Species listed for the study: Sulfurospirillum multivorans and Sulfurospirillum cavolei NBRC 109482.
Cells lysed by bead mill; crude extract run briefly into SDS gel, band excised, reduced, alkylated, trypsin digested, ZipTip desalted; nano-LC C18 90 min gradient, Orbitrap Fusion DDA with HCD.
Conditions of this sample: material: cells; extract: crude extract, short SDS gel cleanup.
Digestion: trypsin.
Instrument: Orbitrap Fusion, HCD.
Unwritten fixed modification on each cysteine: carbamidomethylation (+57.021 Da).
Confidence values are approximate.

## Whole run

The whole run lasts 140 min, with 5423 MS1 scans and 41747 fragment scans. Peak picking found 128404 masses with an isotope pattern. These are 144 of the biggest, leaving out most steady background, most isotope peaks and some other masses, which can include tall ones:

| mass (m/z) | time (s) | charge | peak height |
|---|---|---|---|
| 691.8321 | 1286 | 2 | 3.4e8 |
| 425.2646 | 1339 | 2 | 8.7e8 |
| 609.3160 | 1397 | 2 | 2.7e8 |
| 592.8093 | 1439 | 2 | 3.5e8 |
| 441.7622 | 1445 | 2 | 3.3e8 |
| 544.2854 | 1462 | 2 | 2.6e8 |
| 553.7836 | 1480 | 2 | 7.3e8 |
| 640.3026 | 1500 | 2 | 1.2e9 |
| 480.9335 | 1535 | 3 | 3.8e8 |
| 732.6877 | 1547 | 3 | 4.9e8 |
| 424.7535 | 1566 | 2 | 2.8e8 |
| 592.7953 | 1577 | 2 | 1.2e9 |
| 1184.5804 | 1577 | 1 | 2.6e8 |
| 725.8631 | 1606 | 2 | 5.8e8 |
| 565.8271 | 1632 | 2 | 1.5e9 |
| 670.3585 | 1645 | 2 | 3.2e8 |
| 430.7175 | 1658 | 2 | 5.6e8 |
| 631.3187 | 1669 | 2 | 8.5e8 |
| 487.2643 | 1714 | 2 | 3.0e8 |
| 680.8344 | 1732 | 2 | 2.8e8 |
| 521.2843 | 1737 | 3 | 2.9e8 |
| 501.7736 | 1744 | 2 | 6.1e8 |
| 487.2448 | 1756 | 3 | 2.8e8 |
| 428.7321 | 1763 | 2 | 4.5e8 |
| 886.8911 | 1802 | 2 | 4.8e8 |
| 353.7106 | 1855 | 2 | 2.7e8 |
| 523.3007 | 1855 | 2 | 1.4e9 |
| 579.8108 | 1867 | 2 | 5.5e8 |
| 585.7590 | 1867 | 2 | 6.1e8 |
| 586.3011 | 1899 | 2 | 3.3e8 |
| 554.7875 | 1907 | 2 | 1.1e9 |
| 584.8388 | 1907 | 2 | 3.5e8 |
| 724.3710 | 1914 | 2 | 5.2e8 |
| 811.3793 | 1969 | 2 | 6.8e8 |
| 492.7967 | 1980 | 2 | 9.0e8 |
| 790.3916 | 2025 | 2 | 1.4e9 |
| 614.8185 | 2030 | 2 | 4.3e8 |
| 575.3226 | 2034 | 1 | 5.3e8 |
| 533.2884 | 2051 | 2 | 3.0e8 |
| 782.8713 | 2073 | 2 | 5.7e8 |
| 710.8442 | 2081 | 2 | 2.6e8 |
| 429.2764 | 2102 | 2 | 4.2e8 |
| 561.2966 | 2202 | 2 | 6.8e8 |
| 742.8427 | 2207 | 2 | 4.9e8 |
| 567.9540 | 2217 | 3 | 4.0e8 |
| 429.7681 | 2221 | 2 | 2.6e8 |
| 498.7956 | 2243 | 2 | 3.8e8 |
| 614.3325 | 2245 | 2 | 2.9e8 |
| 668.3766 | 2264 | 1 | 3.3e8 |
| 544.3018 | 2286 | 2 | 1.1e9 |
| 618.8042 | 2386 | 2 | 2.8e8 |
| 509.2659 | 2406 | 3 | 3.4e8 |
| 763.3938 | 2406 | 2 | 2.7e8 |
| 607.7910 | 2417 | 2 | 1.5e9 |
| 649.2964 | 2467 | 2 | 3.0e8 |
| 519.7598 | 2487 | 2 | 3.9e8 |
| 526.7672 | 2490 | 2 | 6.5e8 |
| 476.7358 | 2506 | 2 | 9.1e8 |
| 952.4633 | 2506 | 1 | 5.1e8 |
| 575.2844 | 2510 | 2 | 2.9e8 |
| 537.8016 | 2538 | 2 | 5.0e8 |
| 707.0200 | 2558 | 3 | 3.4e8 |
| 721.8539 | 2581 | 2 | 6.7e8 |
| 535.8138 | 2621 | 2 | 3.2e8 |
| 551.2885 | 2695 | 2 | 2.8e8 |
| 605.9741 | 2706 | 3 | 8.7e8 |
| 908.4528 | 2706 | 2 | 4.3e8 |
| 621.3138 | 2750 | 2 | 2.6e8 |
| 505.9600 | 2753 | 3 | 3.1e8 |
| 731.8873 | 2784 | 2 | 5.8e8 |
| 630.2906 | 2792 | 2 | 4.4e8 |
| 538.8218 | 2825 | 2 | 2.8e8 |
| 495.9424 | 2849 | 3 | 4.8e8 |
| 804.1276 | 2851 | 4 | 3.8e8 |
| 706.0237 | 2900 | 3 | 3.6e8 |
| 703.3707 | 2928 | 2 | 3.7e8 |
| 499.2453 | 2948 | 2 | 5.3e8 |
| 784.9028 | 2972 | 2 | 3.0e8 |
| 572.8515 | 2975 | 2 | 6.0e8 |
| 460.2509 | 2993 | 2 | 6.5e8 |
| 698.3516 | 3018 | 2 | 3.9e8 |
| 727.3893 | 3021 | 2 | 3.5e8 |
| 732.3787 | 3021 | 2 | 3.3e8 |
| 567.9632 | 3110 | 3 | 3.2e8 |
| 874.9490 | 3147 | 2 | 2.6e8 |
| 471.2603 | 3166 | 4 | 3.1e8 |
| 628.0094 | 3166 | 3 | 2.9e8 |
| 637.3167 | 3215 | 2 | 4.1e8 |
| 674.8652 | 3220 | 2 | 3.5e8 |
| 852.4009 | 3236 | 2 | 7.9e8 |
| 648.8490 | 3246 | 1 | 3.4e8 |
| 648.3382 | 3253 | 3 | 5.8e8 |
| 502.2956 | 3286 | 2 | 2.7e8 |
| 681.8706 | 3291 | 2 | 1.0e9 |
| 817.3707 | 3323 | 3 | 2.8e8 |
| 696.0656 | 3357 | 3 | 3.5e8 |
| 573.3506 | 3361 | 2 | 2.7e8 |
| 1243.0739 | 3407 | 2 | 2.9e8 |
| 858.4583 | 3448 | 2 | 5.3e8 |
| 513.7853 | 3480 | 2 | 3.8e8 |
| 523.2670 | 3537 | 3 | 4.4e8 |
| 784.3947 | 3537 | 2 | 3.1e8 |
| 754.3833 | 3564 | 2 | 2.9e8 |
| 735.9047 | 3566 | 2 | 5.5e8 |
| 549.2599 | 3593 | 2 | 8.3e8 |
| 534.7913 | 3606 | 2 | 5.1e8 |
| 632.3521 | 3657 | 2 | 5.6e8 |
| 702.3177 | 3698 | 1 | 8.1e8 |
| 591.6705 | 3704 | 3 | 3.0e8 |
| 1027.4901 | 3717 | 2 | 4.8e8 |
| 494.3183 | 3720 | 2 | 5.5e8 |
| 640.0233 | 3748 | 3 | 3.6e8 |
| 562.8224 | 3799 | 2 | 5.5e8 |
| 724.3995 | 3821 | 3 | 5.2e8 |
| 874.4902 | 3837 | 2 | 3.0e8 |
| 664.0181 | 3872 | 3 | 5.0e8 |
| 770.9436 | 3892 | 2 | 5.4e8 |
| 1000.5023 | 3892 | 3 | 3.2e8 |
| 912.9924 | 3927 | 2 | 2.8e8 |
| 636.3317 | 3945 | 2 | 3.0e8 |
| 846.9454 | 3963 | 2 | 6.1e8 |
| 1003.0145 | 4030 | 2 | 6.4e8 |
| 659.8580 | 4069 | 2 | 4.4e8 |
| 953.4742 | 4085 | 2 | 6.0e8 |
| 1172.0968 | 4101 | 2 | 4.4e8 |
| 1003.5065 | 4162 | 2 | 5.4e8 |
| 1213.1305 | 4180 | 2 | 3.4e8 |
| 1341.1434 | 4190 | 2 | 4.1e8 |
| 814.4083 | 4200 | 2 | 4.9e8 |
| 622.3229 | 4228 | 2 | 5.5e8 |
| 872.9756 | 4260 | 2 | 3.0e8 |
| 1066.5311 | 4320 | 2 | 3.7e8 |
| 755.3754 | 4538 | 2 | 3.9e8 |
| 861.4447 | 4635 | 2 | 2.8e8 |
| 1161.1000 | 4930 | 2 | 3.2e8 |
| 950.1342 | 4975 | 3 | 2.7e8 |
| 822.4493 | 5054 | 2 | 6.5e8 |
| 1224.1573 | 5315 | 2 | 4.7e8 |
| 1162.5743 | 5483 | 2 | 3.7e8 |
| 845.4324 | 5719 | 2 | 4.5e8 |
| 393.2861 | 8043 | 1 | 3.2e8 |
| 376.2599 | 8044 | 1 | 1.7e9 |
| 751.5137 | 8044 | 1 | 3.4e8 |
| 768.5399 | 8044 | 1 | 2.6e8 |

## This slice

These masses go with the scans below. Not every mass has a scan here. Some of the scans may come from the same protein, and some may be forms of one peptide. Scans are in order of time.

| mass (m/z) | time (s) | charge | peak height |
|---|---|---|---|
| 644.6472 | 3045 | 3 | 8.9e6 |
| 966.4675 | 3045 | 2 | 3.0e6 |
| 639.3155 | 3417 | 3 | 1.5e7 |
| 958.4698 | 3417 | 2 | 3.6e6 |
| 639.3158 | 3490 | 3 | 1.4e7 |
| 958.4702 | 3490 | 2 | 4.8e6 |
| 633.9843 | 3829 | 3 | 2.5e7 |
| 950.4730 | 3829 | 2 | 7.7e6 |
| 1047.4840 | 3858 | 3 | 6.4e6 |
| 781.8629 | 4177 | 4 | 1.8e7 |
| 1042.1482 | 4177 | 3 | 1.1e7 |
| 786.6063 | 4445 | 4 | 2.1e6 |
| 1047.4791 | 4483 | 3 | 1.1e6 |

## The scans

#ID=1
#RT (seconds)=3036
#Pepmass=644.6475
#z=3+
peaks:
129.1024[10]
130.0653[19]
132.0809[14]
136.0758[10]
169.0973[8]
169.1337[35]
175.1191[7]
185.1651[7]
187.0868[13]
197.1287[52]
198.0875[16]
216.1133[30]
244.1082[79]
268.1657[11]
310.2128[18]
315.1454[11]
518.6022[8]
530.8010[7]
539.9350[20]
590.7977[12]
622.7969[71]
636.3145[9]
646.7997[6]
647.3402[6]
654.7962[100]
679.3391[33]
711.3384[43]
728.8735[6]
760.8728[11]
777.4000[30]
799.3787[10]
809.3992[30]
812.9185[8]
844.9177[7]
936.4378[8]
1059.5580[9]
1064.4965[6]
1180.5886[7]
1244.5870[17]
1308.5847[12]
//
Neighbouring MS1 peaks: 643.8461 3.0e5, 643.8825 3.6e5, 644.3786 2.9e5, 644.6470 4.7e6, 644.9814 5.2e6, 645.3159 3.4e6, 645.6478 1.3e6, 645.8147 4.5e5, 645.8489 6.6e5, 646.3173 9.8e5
Best candidate: GWAPVLPM(ox)QHYSM(ox)GGIR
Assignment confidence: very strong, 99%
Ions assigned: {"imm Y": 136.0758, "internal AP": 169.0973, "internal PV-CO": 169.1337, "y(1)": 175.1191, "internal PV": 197.1287, "a(2)": 216.1133, "b(2)": 244.1082, "internal APV": 268.1657, "internal PVL": 310.2128, "b(3)": 315.1454, "y(14)^3": 539.9350, "y(11)-CH4SO^2": 622.7969, "y(6)": 636.3145, "y(11)^2": 654.7962, "y(12)-CH4SO^2": 679.3391, "y(12)^2": 711.3384, "y(13)-CH4SO^2": 728.8735, "y(13)^2": 760.8728, "y(14)-CH4SO^2": 777.4000, "y(7)": 799.3787, "y(14)^2": 809.3992, "y(15)-CH4SO^2": 812.9185, "y(15)^2": 844.9177, "y(8)": 936.4378, "y(9)": 1064.4965, "y(11)-CH4SO": 1244.5870, "y(11)": 1308.5847}

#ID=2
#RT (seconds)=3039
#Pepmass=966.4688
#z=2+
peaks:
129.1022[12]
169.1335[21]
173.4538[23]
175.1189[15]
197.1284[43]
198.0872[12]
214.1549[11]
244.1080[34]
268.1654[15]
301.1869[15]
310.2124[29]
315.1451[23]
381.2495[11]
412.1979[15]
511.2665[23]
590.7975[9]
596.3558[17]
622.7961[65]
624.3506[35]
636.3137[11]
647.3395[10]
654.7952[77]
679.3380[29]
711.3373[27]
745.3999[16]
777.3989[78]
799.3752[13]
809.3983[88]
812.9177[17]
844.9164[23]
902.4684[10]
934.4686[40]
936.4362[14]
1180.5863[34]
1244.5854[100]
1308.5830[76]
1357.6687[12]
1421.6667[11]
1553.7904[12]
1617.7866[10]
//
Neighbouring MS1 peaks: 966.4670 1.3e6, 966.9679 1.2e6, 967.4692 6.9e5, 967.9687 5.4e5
Same neutral mass as scan 1, at another charge and at about the same time. The peaks in common include that scan's y(6), y(7), y(8), y(11), y(11)^2, y(12)^2, y(14)^2 and y(15)^2.
Best candidate: GWAPVLPM(ox)QHYSM(ox)GGIR
Assignment confidence: very strong, 99%
Ions assigned: {"internal PV-CO": 169.1335, "y(1)": 175.1189, "internal PV": 197.1284, "b(2)": 244.1080, "internal APV": 268.1654, "internal PVL": 310.2124, "b(3)": 315.1451, "internal APVL": 381.2495, "b(4)": 412.1979, "b(5)": 511.2665, "a(6)": 596.3558, "y(11)-CH4SO^2": 622.7961, "b(6)": 624.3506, "y(6)": 636.3137, "y(11)^2": 654.7952, "y(12)-CH4SO^2": 679.3380, "y(12)^2": 711.3373, "y(14)-CH4SO^2": 777.3989, "y(7)": 799.3752, "y(14)^2": 809.3983, "y(15)-CH4SO^2": 812.9177, "y(15)^2": 844.9164, "parent-CH4SO^2": 934.4686, "y(8)": 936.4362, "y(11)-CH4SO": 1244.5854, "y(11)": 1308.5830, "y(12)-CH4SO": 1357.6687, "y(12)": 1421.6667, "y(14)-CH4SO": 1553.7904, "y(14)": 1617.7866}

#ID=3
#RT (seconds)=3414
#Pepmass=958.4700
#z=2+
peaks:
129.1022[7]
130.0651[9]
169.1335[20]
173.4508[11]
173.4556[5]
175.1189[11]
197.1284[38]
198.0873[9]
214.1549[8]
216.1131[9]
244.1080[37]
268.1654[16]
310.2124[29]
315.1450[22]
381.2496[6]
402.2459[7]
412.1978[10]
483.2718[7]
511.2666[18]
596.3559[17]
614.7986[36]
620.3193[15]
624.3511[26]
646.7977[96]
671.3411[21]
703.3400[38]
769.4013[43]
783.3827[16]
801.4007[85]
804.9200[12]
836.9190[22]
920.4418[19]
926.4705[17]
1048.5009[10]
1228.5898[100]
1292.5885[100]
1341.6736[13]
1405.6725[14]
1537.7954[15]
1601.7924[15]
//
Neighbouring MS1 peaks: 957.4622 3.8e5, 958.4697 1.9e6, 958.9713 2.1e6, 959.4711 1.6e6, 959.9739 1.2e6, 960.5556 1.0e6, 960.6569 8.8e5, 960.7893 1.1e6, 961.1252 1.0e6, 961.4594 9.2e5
Against scan 1, the neutral mass is about 16.00 Da lighter. Recurring here: that scan's b(2), b(3) and y(1). Moved by the same mass: that scan's y(6) to 620.3193, y(7) to 783.3827, y(8) to 920.4418, y(9) to 1048.5009, y(11) to 1292.5885.
Best candidate: GWAPVLPM(ox)QHYSMGGIR
Assignment confidence: very strong, 99%
Ions assigned: {"internal PV-CO": 169.1335, "y(1)": 175.1189, "internal PV": 197.1284, "a(2)": 216.1131, "b(2)": 244.1080, "internal APV": 268.1654, "internal PVL": 310.2124, "b(3)": 315.1450, "internal APVL": 381.2496, "y(4)": 402.2459, "b(4)": 412.1978, "a(5)": 483.2718, "b(5)": 511.2666, "a(6)": 596.3559, "y(11)-CH4SO^2": 614.7986, "y(6)": 620.3193, "b(6)": 624.3511, "y(11)^2": 646.7977, "y(12)-CH4SO^2": 671.3411, "y(12)^2": 703.3400, "y(14)-CH4SO^2": 769.4013, "y(7)": 783.3827, "y(14)^2": 801.4007, "y(15)-CH4SO^2": 804.9200, "y(15)^2": 836.9190, "y(8)": 920.4418, "parent-CH4SO^2": 926.4705, "y(9)": 1048.5009, "y(11)-CH4SO": 1228.5898, "y(11)": 1292.5885, "y(12)-CH4SO": 1341.6736, "y(12)": 1405.6725, "y(14)-CH4SO": 1537.7954, "y(14)": 1601.7924}

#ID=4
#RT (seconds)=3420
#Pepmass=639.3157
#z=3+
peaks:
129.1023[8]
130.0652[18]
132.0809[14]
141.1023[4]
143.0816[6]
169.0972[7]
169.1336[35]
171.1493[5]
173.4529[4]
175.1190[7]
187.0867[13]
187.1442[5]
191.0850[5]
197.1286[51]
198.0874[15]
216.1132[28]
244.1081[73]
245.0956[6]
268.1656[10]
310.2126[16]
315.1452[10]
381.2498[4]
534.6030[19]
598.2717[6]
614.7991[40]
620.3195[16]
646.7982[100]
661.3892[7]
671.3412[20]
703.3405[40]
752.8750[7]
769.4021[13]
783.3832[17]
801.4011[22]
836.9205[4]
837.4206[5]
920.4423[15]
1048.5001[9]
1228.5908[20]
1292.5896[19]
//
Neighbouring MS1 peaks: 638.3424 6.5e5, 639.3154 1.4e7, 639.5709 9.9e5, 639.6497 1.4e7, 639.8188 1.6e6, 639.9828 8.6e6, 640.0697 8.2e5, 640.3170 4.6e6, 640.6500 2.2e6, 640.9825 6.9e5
Same neutral mass as scan 3, at another charge and at about the same time. Recurring here: that scan's y(7), y(8), y(9), y(11), y(11)^2, y(12)^2, y(14)^2 and y(15)^2.
Best candidate: GWAPVLPM(ox)QHYSMGGIR
Assignment confidence: very strong, 99%
Ions assigned: {"internal AP-CO": 141.1023, "internal AP": 169.0972, "internal PV-CO": 169.1336, "y(1)": 175.1190, "internal PV": 197.1286, "a(2)": 216.1132, "b(2)": 244.1081, "internal PM(ox)": 245.0956, "internal APV": 268.1656, "internal PVL": 310.2126, "b(3)": 315.1452, "internal APVL": 381.2498, "y(14)^3": 534.6030, "y(10)^2": 598.2717, "y(11)-CH4SO^2": 614.7991, "y(6)": 620.3195, "y(11)^2": 646.7982, "y(12)-CH4SO^2": 671.3412, "y(12)^2": 703.3405, "y(13)^2": 752.8750, "y(14)-CH4SO^2": 769.4021, "y(7)": 783.3832, "y(14)^2": 801.4011, "y(15)^2": 836.9205, "y(15)^2+i": 837.4206, "y(8)": 920.4423, "y(9)": 1048.5001, "y(11)-CH4SO": 1228.5908, "y(11)": 1292.5896}

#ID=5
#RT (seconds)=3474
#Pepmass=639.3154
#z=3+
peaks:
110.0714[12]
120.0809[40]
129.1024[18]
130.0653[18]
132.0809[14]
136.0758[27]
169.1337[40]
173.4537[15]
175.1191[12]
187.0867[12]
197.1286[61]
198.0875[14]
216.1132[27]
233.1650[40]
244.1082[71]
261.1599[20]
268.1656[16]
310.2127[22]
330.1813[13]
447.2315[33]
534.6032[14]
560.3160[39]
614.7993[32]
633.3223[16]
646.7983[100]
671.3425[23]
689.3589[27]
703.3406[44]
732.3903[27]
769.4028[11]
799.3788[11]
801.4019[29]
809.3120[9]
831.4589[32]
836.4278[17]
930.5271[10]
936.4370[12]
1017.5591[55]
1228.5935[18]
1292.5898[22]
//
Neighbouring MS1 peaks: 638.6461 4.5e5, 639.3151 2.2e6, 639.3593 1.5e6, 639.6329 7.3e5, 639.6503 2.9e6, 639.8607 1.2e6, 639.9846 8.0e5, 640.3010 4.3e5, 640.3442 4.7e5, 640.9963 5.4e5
The same precursor as scan 4. A modification may sit on another residue here, which would move the fragments between the two sites. The peaks in common include scan 4's b(2), y(1), y(11), y(11)^2, y(12)^2, y(14)^2 and y(14)^3.
Best candidate: GWAPVLPMQHYSM(ox)GGIR
Assignment confidence: strong, 90%
Ions assigned: {"imm H": 110.0714, "imm Y": 136.0758, "y(1)": 175.1191, "a(2)": 216.1132, "b(2)": 244.1082, "internal APV": 268.1656, "internal PVL": 310.2127, "y(14)^3": 534.6032, "y(11)-CH4SO^2": 614.7993, "y(11)^2": 646.7983, "y(12)-CH4SO^2": 671.3425, "y(12)^2": 703.3406, "y(14)-CH4SO^2": 769.4028, "y(7)": 799.3788, "y(14)^2": 801.4019, "y(8)": 936.4370, "y(11)-CH4SO": 1228.5935, "y(11)": 1292.5898}

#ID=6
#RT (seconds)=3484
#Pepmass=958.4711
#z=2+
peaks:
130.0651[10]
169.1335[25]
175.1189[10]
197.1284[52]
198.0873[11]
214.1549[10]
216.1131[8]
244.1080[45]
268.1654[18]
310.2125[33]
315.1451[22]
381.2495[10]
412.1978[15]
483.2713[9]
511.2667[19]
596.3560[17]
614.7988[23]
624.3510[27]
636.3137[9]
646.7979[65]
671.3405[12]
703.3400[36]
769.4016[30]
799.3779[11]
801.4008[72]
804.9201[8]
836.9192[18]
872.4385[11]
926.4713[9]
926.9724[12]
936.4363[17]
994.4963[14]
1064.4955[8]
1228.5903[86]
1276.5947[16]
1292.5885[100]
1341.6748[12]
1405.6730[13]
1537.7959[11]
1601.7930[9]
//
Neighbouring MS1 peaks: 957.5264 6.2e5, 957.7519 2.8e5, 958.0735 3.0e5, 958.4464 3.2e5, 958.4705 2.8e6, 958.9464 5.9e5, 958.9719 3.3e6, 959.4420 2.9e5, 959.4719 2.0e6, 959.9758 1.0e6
The same precursor as scan 3. A modification may sit on another residue here, which would move the fragments between the two sites. The peaks in common include that scan's y(1), y(11), y(11)^2, y(12), y(12)^2, y(14), y(14)^2 and y(15)^2.
Best candidate: GWAPVLPMQHYSM(ox)GGIR
Assignment confidence: very strong, 99%
Ions assigned: {"internal PV-CO": 169.1335, "y(1)": 175.1189, "internal PV": 197.1284, "a(2)": 216.1131, "b(2)": 244.1080, "internal APV": 268.1654, "internal PVL": 310.2125, "b(3)": 315.1451, "internal APVL": 381.2495, "b(4)": 412.1978, "a(5)": 483.2713, "b(5)": 511.2667, "a(6)": 596.3560, "y(11)-CH4SO^2": 614.7988, "b(6)": 624.3510, "y(6)": 636.3137, "y(11)^2": 646.7979, "y(12)-CH4SO^2": 671.3405, "y(12)^2": 703.3400, "y(14)-CH4SO^2": 769.4016, "y(7)": 799.3779, "y(14)^2": 801.4008, "y(15)-CH4SO^2": 804.9201, "y(15)^2": 836.9192, "y(8)-CH4SO": 872.4385, "parent-CH4SO^2": 926.4713, "parent-CH4SO^2+i": 926.9724, "y(8)": 936.4363, "y(9)": 1064.4955, "y(11)-CH4SO": 1228.5903, "y(11)": 1292.5885, "y(12)-CH4SO": 1341.6748, "y(12)": 1405.6730, "y(14)-CH4SO": 1537.7959, "y(14)": 1601.7930}

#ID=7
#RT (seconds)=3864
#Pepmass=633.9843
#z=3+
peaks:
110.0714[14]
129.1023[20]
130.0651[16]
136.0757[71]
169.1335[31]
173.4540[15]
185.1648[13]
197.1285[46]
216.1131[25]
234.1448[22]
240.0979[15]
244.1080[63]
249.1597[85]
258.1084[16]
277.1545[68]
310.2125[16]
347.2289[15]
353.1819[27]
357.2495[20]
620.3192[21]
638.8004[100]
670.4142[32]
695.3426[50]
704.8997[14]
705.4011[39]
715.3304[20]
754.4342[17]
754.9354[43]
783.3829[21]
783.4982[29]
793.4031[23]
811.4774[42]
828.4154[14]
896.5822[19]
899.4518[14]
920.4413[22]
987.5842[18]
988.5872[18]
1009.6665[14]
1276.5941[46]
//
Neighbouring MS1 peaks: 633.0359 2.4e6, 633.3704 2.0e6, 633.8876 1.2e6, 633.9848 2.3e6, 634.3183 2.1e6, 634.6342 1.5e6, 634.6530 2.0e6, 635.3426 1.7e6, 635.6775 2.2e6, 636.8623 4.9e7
Against scan 5, this peptide measures about 15.99 Da lighter. Shared peaks include scan 5's b(2). Moved by the same mass, divided by the ion's charge: that scan's y(7) to 783.3829, y(8) to 920.4413, y(11) to 1276.5941, y(11)^2 to 638.8004, y(12)^2 to 695.3426.
Best candidate: GWAPVLPMQHYSMGGIR
Assignment confidence: strong, 90%
Ions assigned: {"imm H": 110.0714, "imm Y": 136.0757, "a(2)": 216.1131, "b(2)": 244.1080, "internal PVL": 310.2125, "y(6)": 620.3192, "y(11)^2": 638.8004, "y(12)^2": 695.3426, "y(7)": 783.3829, "y(14)^2": 793.4031, "y(8)": 920.4413, "y(11)": 1276.5941}

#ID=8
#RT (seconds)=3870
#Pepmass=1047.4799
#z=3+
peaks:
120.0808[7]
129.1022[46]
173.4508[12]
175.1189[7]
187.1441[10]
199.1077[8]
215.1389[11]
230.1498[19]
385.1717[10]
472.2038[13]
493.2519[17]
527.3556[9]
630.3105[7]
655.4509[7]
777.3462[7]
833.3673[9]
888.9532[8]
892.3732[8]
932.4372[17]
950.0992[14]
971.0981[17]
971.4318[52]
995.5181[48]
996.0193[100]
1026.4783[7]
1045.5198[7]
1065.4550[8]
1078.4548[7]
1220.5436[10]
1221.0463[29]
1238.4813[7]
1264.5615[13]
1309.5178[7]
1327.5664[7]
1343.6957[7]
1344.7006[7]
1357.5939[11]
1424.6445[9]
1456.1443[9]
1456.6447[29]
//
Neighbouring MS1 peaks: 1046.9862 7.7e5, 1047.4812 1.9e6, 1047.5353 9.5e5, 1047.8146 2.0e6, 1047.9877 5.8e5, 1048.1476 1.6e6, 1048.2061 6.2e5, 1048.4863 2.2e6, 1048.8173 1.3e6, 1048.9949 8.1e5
Best candidate: TKPTGESPTLSGLFSAGEAACWDM(ox)HGFNR
Assignment confidence: strong, 90%
Ions assigned: {"imm F": 120.0808, "y(1)": 175.1189, "b(2)": 230.1498, "internal PTGE": 385.1717, "internal PTGES": 472.2038, "y(4)": 493.2519, "y(5)": 630.3105, "y(6)": 777.3462, "y(7)": 892.3732, "y(27)^3": 971.0981, "y(27)^3+i": 971.4318, "y(8)": 1078.4548, "y(22)^2": 1220.5436, "y(22)^2+i": 1221.0463, "y(9)": 1238.4813, "y(10)": 1309.5178, "y(27)^2": 1456.1443, "y(27)^2+i": 1456.6447}

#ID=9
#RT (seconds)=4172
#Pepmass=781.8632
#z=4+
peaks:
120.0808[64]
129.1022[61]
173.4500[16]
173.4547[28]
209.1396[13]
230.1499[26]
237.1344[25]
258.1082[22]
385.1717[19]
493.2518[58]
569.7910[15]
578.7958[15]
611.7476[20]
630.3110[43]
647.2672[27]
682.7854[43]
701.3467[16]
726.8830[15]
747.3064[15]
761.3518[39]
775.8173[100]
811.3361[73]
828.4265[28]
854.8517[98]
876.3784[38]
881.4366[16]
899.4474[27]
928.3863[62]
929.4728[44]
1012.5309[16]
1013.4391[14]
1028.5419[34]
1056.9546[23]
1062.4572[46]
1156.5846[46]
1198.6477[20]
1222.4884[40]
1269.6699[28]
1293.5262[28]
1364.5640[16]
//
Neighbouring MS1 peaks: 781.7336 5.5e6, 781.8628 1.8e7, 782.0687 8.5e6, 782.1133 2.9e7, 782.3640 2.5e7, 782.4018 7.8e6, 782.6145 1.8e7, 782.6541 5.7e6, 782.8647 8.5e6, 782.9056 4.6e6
Compared with scan 8, this peptide measures about 15.99 Da lighter. Recurring here: scan 8's b(2), y(4) and y(5). Shifted by that mass: scan 8's y(6) to 761.3518, y(7) to 876.3784, y(8) to 1062.4572, y(9) to 1222.4884, y(10) to 1293.5262.
Best candidate: TKPTGESPTLSGLFSAGEAACWDMHGFNR
Assignment confidence: very strong, 99%
Ions assigned: {"imm F": 120.0808, "b(2)": 230.1499, "internal AGE": 258.1082, "internal PTGE": 385.1717, "y(4)": 493.2518, "b(12)-H2O^2": 569.7910, "b(12)^2": 578.7958, "y(9)^2": 611.7476, "y(5)": 630.3110, "y(10)^2": 647.2672, "y(11)^2": 682.7854, "b(7)": 701.3467, "y(12)^2": 747.3064, "y(6)": 761.3518, "y(13)^2": 775.8173, "y(14)^2": 811.3361, "y(15)^2": 854.8517, "y(7)": 876.3784, "b(9)-H2O": 881.4366, "b(9)": 899.4474, "y(16)^2": 928.3863, "b(10)": 1012.5309, "y(18)^2": 1013.4391, "y(19)^2": 1056.9546, "y(8)": 1062.4572, "b(12)": 1156.5846, "y(9)": 1222.4884, "b(13)": 1269.6699, "y(10)": 1293.5262, "y(11)": 1364.5640}
Another precursor seems to contribute: ASSDNVSAVGGSLGIVTGQYYGLK, charge 3, m/z 781.73; its peaks: y(7) 828.4265, y(8) 929.4728, y(9) 1028.5419, y(11) 1198.6477

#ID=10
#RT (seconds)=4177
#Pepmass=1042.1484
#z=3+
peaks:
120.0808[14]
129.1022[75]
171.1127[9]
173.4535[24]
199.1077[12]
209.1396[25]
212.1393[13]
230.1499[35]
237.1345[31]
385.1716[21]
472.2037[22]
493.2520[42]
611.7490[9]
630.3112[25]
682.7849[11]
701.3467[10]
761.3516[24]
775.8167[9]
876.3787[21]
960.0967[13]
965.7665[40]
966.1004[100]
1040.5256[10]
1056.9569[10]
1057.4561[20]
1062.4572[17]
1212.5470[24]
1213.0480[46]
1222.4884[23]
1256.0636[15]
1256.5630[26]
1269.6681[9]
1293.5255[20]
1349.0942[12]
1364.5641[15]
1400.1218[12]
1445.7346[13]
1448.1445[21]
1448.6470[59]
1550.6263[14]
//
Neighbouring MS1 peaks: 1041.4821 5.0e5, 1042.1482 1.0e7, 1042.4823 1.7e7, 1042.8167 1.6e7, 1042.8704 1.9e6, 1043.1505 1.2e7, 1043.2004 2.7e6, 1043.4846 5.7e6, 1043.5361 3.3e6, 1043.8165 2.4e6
Same neutral mass as scan 9, at another charge and at about the same time. The peaks in common include that scan's y(8), y(9), y(9)^2, y(10), y(11), y(11)^2, y(13)^2 and y(19)^2.
Best candidate: TKPTGESPTLSGLFSAGEAACWDMHGFNR
Assignment confidence: very strong, 99%
Ions assigned: {"imm F": 120.0808, "internal GL": 171.1127, "internal PT": 199.1077, "b(2)-H2O": 212.1393, "b(2)": 230.1499, "internal PTGE": 385.1716, "internal PTGES": 472.2037, "y(4)": 493.2520, "y(9)^2": 611.7490, "y(5)": 630.3112, "y(11)^2": 682.7849, "b(7)": 701.3467, "y(6)": 761.3516, "y(13)^2": 775.8167, "y(7)": 876.3787, "y(27)^3": 965.7665, "y(27)^3+i": 966.1004, "y(19)^2": 1056.9569, "y(19)^2+i": 1057.4561, "y(8)": 1062.4572, "y(22)^2": 1212.5470, "y(22)^2+i": 1213.0480, "y(9)": 1222.4884, "y(23)^2": 1256.0636, "y(23)^2+i": 1256.5630, "b(13)": 1269.6681, "y(10)": 1293.5255, "y(25)^2": 1349.0942, "y(11)": 1364.5641, "y(27)^2": 1448.1445, "y(27)^2+i": 1448.6470, "y(13)": 1550.6263}

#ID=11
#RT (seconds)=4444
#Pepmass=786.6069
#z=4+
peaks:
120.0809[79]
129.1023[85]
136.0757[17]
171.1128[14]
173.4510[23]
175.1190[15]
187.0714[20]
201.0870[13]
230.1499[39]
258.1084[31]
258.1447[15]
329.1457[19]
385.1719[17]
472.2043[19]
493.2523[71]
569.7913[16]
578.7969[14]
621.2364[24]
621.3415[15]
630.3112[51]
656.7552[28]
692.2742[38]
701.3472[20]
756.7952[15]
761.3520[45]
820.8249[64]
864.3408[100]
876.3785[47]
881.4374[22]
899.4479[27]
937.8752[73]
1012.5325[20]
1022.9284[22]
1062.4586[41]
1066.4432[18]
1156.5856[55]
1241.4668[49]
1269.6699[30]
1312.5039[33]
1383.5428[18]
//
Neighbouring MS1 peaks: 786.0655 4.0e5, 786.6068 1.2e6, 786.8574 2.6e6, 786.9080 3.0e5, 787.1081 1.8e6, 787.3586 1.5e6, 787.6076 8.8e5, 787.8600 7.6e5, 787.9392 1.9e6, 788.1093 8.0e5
Best candidate: TKPTGESPTLSGLFSAGEAACW(ox)DMHGFNR with an M+3 precursor
Assignment confidence: strong, 90%
Ions assigned: {"imm F": 120.0809, "internal GL": 171.1128, "y(1)": 175.1190, "internal GE": 187.0714, "internal EA": 201.0870, "b(2)": 230.1499, "internal AGE": 258.1084, "internal LSG": 258.1447, "internal AGEA": 329.1457, "internal PTGE": 385.1719, "internal PTGES": 472.2043, "y(4)": 493.2523, "b(12)-H2O^2": 569.7913, "b(12)^2": 578.7969, "y(5)": 630.3112, "b(7)": 701.3472, "y(6)": 761.3520, "y(7)": 876.3785, "b(9)-H2O": 881.4374, "b(9)": 899.4479, "b(10)": 1012.5325, "b(12)": 1156.5856, "b(13)": 1269.6699}

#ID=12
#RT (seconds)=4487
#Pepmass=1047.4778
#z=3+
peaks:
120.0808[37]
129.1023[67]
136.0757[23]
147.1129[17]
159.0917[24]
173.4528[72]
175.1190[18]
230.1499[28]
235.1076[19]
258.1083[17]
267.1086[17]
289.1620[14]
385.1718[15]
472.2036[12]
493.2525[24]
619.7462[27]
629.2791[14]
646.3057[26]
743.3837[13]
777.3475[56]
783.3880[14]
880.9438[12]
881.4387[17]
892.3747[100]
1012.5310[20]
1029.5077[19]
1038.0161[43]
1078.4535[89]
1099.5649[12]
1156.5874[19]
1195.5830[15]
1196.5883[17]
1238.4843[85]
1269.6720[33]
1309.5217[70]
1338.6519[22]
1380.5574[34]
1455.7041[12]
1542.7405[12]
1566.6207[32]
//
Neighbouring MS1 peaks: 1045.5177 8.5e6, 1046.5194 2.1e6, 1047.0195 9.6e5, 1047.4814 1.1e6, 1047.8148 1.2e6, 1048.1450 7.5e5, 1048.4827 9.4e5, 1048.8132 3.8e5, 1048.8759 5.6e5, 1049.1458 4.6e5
Same precursor as scan 8, but 10 min later. Shared peaks include that scan's b(2), y(1), y(4), y(6), y(7), y(8), y(9) and y(10).
Best candidate: TKPTGESPTLSGLFSAGEAACWDM(ox)HGFNR
Assignment confidence: moderate, 80%
Other candidates: TKPTGESPTLSGLFSAGEAACWDMH(ox)GFNR (very weak, 15%)
Localization is not certain.
Ions assigned (first sequence): {"imm F": 120.0808, "imm W": 159.0917, "y(1)": 175.1190, "b(2)": 230.1499, "internal FS": 235.1076, "internal AGE": 258.1083, "y(2)": 289.1620, "internal PTGE": 385.1718, "internal PTGES": 472.2036, "y(4)": 493.2525, "y(9)^2": 619.7462, "b(15)-H2O^2": 743.3837, "y(6)": 777.3475, "b(18)^2": 880.9438, "b(9)-H2O": 881.4387, "y(7)": 892.3747, "b(10)": 1012.5310, "y(8)": 1078.4535, "b(11)": 1099.5649, "b(12)": 1156.5874, "y(9)": 1238.4843, "b(13)": 1269.6720, "y(10)": 1309.5217, "y(11)": 1380.5574, "y(13)": 1566.6207}

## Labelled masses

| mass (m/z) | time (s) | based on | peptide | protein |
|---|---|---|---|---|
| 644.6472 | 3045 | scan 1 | GWAPVLPM(ox)QHYSM(ox)GGIR | frdA |
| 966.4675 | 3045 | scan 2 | GWAPVLPM(ox)QHYSM(ox)GGIR | frdA |
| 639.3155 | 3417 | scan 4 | GWAPVLPM(ox)QHYSMGGIR | frdA |
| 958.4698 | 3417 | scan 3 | GWAPVLPM(ox)QHYSMGGIR | frdA |
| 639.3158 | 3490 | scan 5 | GWAPVLPMQHYSM(ox)GGIR | frdA |
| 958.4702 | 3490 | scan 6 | GWAPVLPMQHYSM(ox)GGIR | frdA |
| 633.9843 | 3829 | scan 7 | GWAPVLPMQHYSMGGIR | frdA |
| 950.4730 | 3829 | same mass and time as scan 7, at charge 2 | GWAPVLPMQHYSMGGIR | frdA |
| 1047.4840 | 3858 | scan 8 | TKPTGESPTLSGLFSAGEAACWDM(ox)HGFNR | frdA |
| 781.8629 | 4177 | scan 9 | TKPTGESPTLSGLFSAGEAACWDMHGFNR | frdA |
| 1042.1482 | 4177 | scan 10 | TKPTGESPTLSGLFSAGEAACWDMHGFNR | frdA |
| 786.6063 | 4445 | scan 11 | TKPTGESPTLSGLFSAGEAACW(ox)DMHGFNR with an M+3 precursor | frdA |
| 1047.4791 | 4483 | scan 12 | TKPTGESPTLSGLFSAGEAACWDM(ox)HGFNR (site uncertain) | frdA |

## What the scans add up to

- Scans 1, 2, 3, 4, 5, 6, 7, 8, 9, 10, 11 and 12: 2 peptides of Fumarate reductase flavoprotein subunit (frdA, A0AA86AJI6). These scans cover residues 364-409 of its 661 residues.